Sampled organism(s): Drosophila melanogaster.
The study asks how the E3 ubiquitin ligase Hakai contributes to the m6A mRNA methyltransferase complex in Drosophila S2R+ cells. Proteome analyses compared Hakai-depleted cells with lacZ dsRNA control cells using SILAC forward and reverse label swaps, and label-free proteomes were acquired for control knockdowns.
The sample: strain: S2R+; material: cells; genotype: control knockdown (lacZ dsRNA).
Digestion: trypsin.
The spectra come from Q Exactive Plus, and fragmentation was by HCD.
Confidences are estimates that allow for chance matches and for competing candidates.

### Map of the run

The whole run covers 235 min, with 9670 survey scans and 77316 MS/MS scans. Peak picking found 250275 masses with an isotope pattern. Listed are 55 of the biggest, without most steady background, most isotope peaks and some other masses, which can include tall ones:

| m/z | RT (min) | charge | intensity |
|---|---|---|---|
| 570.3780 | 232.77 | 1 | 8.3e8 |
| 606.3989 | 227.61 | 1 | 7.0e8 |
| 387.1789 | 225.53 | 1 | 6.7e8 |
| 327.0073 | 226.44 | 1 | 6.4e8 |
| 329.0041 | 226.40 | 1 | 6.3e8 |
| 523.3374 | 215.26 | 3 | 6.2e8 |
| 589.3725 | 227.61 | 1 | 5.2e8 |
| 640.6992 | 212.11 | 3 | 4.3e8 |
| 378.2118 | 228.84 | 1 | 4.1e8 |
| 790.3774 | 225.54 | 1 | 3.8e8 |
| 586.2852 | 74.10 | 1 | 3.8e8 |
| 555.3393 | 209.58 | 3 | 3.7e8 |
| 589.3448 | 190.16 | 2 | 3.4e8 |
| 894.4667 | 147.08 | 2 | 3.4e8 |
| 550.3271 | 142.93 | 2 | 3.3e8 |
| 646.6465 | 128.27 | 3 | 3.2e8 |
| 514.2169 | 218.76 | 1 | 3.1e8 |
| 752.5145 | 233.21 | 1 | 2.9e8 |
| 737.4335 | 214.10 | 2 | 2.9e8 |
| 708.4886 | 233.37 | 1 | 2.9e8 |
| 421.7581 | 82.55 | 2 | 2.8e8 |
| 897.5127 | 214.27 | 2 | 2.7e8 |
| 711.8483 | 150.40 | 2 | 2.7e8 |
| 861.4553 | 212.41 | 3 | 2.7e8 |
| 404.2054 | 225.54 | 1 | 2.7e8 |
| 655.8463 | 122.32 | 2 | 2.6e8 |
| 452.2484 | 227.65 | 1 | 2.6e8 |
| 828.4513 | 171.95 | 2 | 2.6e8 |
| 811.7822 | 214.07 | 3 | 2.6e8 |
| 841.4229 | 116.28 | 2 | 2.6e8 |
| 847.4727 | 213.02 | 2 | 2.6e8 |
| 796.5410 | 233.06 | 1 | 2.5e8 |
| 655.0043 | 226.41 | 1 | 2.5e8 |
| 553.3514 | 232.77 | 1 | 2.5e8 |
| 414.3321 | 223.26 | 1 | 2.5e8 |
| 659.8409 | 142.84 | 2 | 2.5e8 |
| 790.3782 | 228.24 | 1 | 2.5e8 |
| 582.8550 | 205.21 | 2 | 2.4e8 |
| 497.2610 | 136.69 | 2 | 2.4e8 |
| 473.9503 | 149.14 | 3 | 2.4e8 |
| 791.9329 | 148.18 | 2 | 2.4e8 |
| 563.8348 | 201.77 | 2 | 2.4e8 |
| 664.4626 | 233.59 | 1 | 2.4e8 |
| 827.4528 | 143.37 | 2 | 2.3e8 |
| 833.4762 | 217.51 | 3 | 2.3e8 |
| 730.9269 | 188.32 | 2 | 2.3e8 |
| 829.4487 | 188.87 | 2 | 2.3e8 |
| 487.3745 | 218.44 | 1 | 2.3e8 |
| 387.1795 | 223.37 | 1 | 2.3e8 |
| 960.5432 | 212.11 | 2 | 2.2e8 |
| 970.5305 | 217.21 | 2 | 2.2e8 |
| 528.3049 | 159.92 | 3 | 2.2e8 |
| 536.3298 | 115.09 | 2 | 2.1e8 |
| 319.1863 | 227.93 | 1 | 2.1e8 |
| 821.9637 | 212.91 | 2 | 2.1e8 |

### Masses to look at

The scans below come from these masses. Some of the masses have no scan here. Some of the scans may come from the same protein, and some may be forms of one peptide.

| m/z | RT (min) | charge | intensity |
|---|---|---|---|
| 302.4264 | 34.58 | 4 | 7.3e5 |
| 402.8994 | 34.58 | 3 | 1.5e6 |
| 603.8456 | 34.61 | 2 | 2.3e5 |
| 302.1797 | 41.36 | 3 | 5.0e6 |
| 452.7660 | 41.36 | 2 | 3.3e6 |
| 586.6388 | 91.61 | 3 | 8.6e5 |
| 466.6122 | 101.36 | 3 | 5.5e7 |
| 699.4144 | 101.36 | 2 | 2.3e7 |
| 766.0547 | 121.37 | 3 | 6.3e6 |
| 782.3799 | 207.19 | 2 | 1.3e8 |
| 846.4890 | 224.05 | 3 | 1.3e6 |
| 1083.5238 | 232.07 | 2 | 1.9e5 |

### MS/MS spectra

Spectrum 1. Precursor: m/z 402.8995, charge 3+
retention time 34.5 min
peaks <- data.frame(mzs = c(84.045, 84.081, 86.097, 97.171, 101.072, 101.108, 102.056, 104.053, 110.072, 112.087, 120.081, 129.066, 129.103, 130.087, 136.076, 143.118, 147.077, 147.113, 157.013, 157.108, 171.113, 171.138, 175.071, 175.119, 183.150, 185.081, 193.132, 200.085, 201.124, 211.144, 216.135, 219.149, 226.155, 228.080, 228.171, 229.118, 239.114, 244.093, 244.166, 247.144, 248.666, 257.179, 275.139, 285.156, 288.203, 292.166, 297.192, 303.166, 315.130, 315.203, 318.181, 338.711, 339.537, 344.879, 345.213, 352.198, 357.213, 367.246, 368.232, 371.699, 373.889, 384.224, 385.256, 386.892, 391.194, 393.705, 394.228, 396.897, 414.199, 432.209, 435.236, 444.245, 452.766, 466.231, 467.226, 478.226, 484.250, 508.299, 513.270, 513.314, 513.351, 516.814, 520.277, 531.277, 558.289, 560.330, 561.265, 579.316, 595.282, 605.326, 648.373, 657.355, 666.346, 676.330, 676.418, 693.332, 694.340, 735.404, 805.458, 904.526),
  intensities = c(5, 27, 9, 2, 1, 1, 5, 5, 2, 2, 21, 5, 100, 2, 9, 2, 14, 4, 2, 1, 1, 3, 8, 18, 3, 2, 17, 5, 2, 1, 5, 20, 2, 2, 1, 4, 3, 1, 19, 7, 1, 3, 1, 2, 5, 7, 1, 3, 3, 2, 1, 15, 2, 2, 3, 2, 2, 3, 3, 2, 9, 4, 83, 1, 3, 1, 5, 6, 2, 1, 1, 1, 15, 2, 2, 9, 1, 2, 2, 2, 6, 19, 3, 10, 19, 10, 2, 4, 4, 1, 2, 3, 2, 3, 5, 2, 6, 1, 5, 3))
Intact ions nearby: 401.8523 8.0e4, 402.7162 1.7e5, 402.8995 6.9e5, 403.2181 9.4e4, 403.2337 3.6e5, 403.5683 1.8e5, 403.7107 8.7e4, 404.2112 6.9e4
Ion assignments:
84.045,imm E-18
84.081,imm K-17
86.097,imm L/I
101.108,imm K
102.056,imm E
112.087,imm R-17
136.076,imm Y
147.077,a2
157.108,y1-18
175.071,b2
175.119,y1
183.150,int. PI-28
193.132,y3^2
201.124,int. VE-28
211.144,int. PI
216.135,int. SK
226.155,int. KP
228.171,int. KV
229.118,int. VE
248.666,y4-17^2
257.179,y4^2
285.156,b3-18
288.203,y2
292.166,int. YK
297.192,int. SKV-18
303.166,b3
315.203,int. SKV
338.711,y5^2
344.879,y8^3
357.213,int. KVE
367.246,y3-18
368.232,y3-17
373.889,y9^3
384.224,b4-18
385.256,y3
394.228,y6-18^2
396.897,p-18^3
444.245,int. SKVE
452.766,y7^2
508.299,y8-17^2
513.270,b5-18
513.351,y4
516.814,y8^2
520.277,int. KVEY
531.277,b5
560.330,y9^2
666.346,a6
676.330,b6-18
676.418,y5
694.340,b6
805.458,y6
904.526,y7
Peptide call: SSKVEYKPIR (0.99)
From: Pyruvate carboxylase (Pcb, Q0E9E2)

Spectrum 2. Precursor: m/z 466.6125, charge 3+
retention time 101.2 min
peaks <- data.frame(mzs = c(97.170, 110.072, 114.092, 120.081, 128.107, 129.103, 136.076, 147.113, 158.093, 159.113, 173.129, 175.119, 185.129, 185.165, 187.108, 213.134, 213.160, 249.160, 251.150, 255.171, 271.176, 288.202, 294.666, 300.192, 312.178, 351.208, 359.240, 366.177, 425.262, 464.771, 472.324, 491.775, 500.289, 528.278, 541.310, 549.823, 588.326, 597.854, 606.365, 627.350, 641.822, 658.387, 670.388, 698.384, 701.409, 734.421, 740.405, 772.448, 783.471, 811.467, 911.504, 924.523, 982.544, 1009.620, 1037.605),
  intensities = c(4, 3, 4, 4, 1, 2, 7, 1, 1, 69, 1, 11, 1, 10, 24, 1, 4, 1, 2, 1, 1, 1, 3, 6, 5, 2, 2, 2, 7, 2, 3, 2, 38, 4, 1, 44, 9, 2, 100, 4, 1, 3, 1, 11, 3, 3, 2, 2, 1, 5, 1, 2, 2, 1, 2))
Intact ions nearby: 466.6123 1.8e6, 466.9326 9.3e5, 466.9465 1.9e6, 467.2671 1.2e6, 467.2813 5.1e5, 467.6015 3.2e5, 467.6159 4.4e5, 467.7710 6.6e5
Ion assignments:
158.093,y1-17
159.113,a2
175.119,y1
185.129,int. IA
185.165,int. VL-28
187.108,b2
213.160,int. VL
271.176,y2-17
288.202,y2
300.192,b3
359.240,y3
464.771,y8^2
472.324,y4
491.775,y9-17^2
500.289,y9^2
541.310,y10-17^2
549.823,y10^2
597.854,y11-17^2
606.365,y11^2
658.387,y6
911.504,y8-17
982.544,y9-17
Peptide call: SVLVANRGEIAIR (0.99)
From: Pyruvate carboxylase (Pcb, Q0E9E2)
Likely co-fragmented peptide: LREEVALYLHR [z=3] - y2 312.178, y3 425.262, b4 528.278, y4 588.326, b5 627.350, b6 698.384, y5 701.409, y6 772.448, b7 811.467

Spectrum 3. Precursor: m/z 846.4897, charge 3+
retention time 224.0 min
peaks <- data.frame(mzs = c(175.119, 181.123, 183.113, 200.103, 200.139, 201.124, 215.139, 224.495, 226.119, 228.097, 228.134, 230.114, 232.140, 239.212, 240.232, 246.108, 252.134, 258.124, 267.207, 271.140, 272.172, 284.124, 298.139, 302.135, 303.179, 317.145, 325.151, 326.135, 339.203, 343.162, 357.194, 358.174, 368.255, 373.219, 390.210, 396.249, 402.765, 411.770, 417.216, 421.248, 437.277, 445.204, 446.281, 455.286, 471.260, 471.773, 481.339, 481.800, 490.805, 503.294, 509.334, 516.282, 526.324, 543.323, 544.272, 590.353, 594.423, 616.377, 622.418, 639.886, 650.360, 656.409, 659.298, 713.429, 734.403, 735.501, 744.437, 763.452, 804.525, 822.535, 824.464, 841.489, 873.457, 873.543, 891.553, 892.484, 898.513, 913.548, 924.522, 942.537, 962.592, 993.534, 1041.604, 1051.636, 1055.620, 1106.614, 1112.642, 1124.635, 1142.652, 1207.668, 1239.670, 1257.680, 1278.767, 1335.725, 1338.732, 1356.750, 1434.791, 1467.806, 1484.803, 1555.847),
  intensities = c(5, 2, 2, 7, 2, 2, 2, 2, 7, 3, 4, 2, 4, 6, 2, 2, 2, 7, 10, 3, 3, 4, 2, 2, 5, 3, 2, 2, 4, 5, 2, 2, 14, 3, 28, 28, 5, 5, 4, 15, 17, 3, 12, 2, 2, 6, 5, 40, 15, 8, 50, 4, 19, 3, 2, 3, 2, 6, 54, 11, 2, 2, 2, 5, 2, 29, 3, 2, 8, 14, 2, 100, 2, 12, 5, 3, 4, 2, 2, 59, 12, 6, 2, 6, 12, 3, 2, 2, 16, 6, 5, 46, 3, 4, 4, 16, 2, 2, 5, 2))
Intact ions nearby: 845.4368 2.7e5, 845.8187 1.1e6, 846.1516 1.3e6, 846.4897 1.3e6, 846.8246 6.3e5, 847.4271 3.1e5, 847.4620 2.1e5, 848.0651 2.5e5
Ion assignments: nothing assigned
Peptide call: no confident match
Several fragments fit a peptide of similar m/z: AWVQTLTELQAYIR [z=2] - y1 175.119, b2 258.124, b3 357.194, y5 650.360, y7 892.484, y8 993.534, y9 1106.614, y10 1207.668, y11 1335.725, y12 1434.791

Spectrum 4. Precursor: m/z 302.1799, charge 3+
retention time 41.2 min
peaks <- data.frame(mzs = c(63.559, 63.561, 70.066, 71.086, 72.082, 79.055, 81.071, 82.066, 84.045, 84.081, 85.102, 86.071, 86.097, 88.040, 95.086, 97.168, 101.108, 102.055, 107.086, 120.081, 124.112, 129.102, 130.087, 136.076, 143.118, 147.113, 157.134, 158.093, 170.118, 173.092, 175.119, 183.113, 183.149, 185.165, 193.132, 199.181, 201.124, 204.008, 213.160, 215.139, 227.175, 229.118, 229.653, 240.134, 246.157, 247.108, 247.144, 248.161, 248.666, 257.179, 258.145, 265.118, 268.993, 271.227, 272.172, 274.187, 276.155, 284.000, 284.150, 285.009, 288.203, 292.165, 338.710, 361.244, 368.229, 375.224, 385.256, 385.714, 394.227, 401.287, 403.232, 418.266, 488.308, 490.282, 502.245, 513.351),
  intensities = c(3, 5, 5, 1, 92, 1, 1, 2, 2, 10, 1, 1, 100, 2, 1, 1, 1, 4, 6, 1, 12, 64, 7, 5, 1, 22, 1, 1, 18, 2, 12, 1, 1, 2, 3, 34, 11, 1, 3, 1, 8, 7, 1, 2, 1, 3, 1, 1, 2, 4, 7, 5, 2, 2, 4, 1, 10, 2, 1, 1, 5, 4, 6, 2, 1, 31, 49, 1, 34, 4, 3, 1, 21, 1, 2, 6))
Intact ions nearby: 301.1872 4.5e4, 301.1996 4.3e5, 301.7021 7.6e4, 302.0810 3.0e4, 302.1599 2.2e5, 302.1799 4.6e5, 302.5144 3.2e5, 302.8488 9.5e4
Compared with scan 1, this peptide measures about 302.16 Da lighter. The peaks in common include scan 1's y1, y2, y3, y3^2, y4, y4^2 and y5^2. Shifted by that mass: scan 1's b5 to 229.118 (b2 here).
Ion assignments:
70.066,imm P
72.082,imm V
84.045,imm E-18
84.081,imm K-17
86.097,imm L/I
101.108,imm K
102.055,imm E
136.076,imm Y
158.093,y1-17
175.119,y1
193.132,y3^2
201.124,a2
229.118,b2
248.666,y4-17^2
257.179,y4^2
288.203,y2
292.165,int. YK
338.710,y5^2
368.229,y3-17
385.256,y3
394.227,y6-18^2
403.232,y6^2
513.351,y4
Peptide call: VEYKPIR (0.99)
From: Pyruvate carboxylase (Pcb, Q0E9E2)

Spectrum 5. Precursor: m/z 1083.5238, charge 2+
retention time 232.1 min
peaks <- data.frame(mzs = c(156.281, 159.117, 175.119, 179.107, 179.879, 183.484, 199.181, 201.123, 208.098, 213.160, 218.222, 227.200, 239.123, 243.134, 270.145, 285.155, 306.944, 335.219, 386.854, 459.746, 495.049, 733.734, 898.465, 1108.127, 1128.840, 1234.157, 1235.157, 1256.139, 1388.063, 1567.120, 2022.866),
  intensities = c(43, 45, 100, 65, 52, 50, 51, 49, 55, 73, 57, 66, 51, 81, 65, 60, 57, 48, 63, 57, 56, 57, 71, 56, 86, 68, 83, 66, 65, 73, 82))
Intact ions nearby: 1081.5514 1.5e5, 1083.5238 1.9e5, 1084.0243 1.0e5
Ion assignments: nothing assigned
Peptide call: no peptide assigned

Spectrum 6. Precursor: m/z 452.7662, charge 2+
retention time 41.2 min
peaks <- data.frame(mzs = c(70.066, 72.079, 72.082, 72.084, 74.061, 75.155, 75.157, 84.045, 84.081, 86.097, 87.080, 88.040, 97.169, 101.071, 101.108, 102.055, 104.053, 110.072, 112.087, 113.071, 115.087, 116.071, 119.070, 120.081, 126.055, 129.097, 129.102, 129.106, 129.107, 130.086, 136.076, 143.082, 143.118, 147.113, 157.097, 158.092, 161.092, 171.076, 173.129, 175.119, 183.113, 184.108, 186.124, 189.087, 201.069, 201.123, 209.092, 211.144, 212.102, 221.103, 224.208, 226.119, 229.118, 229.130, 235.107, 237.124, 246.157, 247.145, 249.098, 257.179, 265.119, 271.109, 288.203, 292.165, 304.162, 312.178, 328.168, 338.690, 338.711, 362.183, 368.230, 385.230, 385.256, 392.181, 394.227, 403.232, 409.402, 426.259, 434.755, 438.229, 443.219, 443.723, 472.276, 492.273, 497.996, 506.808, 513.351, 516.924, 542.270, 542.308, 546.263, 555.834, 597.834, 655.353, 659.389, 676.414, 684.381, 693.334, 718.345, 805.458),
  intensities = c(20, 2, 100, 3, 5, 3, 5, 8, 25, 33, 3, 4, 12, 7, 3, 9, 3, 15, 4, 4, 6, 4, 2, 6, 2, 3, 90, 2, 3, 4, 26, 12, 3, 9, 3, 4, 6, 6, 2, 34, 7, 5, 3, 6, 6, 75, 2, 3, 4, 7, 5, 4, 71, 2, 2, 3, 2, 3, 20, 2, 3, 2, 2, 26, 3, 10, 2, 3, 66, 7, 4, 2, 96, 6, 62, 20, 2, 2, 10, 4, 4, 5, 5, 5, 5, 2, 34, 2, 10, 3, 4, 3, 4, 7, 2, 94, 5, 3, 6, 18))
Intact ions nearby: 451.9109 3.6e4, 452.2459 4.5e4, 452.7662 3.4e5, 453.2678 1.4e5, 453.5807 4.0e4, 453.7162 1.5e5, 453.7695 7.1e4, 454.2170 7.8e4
The same neutral mass as scan 4, in a different charge state and at about the same time. The peaks in common include that scan's b2, y1, y2, y3, y4, y4^2, y5^2 and y6^2.
Ion assignments:
70.066,imm P
72.082,imm V
84.045,imm E-18
84.081,imm K-17
86.097,imm L/I
101.108,imm K
102.055,imm E
112.087,imm R-17
136.076,imm Y
158.092,y1-17
175.119,y1
201.123,a2
211.144,int. PI
229.118,b2
257.179,y4^2
288.203,y2
292.165,int. YK
338.711,y5^2
368.230,y3-17
385.256,y3
392.181,b3
394.227,y6-18^2
403.232,y6^2
513.351,y4
659.389,y5-17
676.414,y5
805.458,y6
Peptide call: VEYKPIR (0.99)
From: Pyruvate carboxylase (Pcb, Q0E9E2)

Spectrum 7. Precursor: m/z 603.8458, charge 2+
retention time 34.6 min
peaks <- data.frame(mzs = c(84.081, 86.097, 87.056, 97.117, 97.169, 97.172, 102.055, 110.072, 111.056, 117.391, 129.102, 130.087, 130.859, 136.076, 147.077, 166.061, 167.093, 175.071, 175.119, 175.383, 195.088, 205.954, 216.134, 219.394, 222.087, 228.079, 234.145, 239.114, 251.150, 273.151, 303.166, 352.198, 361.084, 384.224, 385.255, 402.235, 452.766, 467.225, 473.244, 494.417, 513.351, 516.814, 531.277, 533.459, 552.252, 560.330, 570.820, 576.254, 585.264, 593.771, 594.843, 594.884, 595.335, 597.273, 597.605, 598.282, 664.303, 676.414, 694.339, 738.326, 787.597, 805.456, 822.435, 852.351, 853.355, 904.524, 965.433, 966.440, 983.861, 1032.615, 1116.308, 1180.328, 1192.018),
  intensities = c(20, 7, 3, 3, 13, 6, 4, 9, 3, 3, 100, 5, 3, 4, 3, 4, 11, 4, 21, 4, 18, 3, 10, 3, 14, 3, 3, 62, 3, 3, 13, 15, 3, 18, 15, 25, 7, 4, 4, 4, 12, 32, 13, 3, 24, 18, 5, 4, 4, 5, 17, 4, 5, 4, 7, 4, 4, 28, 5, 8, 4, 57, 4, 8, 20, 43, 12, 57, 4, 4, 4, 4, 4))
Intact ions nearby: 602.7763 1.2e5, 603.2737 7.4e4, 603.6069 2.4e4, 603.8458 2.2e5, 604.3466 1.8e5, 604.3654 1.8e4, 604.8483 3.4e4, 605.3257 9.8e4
Same neutral mass as scan 1, in a different charge state and at about the same time. Shared peaks include scan 1's y3, y4, y5, y6, y7, y7^2, y8^2 and y9^2.
Ion assignments:
84.081,imm K-17
86.097,imm L/I
102.055,imm E
136.076,imm Y
147.077,a2
175.071,b2
175.119,y1
303.166,b3
384.224,b4-18
385.255,y3
402.235,b4
452.766,y7^2
513.351,y4
516.814,y8^2
531.277,b5
560.330,y9^2
594.843,p-18^2
595.335,p-17^2
676.414,y5
694.339,b6
805.456,y6
822.435,b7
904.524,y7
1032.615,y8
Peptide call: SSKVEYKPIR (0.99)
From: Pyruvate carboxylase (Pcb, Q0E9E2)

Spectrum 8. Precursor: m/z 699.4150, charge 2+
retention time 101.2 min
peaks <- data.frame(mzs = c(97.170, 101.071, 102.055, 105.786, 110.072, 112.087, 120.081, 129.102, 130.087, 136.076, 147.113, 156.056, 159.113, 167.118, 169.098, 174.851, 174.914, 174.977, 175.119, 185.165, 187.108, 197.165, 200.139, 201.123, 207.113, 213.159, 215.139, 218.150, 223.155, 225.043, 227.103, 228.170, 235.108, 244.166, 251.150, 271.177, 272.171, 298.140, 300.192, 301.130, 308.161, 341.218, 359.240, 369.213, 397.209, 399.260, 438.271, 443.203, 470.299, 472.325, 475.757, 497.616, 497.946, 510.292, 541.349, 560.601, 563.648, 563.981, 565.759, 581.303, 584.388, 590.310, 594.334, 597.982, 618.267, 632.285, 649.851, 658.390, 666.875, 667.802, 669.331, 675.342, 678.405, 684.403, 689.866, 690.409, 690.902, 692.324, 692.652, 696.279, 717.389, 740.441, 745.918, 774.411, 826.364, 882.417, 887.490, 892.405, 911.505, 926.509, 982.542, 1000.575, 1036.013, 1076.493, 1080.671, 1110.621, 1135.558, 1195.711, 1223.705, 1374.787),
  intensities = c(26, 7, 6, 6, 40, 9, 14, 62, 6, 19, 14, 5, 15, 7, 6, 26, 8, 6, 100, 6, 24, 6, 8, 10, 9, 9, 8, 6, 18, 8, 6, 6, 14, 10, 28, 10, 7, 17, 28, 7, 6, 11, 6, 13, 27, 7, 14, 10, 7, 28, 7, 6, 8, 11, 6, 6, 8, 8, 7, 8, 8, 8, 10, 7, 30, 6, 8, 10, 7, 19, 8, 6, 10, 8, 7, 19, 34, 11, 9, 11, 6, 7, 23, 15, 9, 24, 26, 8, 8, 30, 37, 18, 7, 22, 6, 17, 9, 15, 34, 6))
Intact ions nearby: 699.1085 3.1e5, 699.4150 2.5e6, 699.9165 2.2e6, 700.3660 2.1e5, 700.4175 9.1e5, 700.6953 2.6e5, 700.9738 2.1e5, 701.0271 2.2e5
Same neutral mass as scan 2, in a different charge state and at about the same time. Recurring here: scan 2's b2, b3, y1, y3, y4 and y6.
Ion assignments:
102.055,imm E
112.087,imm R-17
159.113,a2
169.098,b2-18
175.119,y1
187.108,b2
271.177,y2-17
300.192,b3
359.240,y3
399.260,b4
470.299,b5
472.325,y4
658.390,y6
690.409,p-18^2
690.902,p-17^2
740.441,b7
911.505,y8-17
926.509,b9
982.542,y9-17
1110.621,b11
1195.711,a12
1223.705,b12
Peptide call: SVLVANRGEIAIR (0.99)
From: Pyruvate carboxylase (Pcb, Q0E9E2)

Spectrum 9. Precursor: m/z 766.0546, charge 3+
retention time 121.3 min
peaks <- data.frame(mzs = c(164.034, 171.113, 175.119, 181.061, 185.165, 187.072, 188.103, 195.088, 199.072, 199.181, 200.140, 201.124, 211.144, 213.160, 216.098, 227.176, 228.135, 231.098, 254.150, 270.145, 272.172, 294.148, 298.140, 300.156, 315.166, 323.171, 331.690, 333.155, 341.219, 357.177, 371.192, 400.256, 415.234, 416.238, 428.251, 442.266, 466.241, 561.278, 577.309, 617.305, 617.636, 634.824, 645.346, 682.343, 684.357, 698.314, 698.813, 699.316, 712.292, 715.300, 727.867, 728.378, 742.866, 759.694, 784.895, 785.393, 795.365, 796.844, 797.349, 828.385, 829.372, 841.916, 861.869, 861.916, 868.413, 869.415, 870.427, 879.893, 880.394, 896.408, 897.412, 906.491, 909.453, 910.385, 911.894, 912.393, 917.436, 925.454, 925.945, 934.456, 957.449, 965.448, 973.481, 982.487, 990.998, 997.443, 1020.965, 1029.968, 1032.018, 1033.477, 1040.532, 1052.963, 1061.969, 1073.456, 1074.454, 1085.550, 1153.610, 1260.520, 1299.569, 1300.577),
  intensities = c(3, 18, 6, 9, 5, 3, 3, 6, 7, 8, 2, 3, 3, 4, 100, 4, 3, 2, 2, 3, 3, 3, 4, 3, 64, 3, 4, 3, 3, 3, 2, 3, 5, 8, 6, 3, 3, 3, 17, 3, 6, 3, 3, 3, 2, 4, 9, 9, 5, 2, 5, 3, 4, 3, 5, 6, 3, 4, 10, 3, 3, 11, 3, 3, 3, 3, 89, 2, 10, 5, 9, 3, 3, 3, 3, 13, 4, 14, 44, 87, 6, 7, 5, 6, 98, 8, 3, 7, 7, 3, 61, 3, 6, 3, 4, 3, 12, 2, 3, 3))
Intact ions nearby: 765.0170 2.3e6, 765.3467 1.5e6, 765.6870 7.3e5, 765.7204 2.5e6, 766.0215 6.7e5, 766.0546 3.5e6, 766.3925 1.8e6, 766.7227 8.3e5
Ion assignments: nothing assigned
Peptide call: no confident match

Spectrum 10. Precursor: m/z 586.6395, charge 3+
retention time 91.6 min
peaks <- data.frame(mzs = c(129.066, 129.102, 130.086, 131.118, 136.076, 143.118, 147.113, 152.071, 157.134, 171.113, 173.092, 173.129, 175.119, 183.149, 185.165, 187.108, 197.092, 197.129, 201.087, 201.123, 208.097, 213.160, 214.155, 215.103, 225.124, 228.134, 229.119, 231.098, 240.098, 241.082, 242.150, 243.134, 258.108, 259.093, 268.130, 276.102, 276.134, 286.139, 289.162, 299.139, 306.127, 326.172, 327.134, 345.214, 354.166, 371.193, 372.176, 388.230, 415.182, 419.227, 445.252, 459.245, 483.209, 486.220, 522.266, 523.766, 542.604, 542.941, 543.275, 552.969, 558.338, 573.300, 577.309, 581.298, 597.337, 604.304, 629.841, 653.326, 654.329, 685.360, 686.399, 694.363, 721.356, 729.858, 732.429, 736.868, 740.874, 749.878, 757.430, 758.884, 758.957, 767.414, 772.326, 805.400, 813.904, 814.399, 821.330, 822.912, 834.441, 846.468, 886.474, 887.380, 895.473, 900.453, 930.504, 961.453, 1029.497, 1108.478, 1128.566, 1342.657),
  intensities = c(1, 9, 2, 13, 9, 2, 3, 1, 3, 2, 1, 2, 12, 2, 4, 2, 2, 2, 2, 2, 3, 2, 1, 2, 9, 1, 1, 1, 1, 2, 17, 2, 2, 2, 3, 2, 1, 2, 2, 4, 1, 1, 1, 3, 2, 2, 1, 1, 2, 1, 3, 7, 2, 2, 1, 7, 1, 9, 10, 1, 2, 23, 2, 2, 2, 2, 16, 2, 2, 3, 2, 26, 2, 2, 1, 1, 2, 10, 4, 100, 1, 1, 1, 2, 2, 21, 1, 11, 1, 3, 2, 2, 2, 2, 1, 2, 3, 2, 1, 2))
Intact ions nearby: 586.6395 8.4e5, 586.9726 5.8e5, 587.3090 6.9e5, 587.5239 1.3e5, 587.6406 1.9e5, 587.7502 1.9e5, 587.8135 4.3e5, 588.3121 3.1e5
Ion assignments:
175.119,y1
185.165,int. IV-28
201.123,int. VE-28
213.160,int. IV
214.155,a2
225.124,b2-17
229.119,int. VE
231.098,int. ET
240.098,int. QE-18
241.082,int. EE-18
242.150,b2
243.134,int. EI
258.108,int. QE
259.093,int. EE
354.166,b3-17
371.193,b3
372.176,int. EEI
459.245,y7^2
483.209,b4-17
523.766,y8^2
573.300,y9^2
629.841,y10^2
685.360,y5-17
694.363,y11^2
749.878,y12-18^2
758.884,y12^2
813.904,y13-18^2
814.399,y13-17^2
822.912,y13^2
900.453,y7-17
1029.497,y8-17
1128.566,y9-17
Peptide call: LQEEIVETNERIER (0.99)
From: LOBE (PRAS40, Q7JXA2)

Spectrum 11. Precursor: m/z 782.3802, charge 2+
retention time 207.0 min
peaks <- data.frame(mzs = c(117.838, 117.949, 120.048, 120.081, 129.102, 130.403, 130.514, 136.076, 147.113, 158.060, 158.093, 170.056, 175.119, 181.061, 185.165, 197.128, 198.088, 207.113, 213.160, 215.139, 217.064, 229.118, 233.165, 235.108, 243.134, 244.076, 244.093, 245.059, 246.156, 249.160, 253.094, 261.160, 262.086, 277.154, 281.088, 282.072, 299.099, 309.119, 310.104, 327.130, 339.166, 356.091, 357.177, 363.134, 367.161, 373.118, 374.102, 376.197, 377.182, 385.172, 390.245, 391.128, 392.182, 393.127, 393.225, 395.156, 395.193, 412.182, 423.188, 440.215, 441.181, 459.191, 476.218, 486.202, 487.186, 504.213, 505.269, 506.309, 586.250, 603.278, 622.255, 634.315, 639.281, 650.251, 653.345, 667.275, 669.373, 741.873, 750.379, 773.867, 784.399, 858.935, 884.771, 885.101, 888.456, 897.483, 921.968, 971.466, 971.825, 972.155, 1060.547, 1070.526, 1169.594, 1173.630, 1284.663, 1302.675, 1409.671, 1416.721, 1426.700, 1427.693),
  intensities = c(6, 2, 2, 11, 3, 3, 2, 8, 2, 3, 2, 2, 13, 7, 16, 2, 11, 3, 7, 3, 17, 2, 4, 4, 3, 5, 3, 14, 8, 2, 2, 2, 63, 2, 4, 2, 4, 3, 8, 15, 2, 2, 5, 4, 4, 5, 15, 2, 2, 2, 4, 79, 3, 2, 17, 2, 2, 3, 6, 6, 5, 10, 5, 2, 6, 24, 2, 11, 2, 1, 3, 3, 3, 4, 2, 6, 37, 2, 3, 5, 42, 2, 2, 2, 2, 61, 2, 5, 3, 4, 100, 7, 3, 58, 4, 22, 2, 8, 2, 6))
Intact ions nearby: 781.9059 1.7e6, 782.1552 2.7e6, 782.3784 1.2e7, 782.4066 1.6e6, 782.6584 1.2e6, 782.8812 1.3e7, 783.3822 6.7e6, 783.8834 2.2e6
Ion assignments: nothing assigned
Peptide call: none found

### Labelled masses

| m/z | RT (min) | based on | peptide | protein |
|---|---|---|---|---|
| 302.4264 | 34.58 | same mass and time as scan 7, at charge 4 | SSKVEYKPIR | Pcb |
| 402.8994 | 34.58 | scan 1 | SSKVEYKPIR | Pcb |
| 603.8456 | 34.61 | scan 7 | SSKVEYKPIR | Pcb |
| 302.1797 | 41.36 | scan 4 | VEYKPIR | Pcb |
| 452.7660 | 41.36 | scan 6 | VEYKPIR | Pcb |
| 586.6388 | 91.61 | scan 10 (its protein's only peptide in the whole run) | LQEEIVETNERIER | PRAS40 (rests on one peptide) |
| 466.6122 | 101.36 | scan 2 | SVLVANRGEIAIR | Pcb |
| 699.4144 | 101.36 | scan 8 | SVLVANRGEIAIR | Pcb |
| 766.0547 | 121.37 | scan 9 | unknown | - |
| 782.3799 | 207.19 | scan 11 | unknown | - |
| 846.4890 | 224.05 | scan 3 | unknown | - |
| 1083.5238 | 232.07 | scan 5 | unknown | - |

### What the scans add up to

- Scans 1, 2, 4, 6, 7 and 8: 3 peptides of Pyruvate carboxylase (Pcb, Q0E9E2). These scans cover residues 31-53 of its 1197 residues.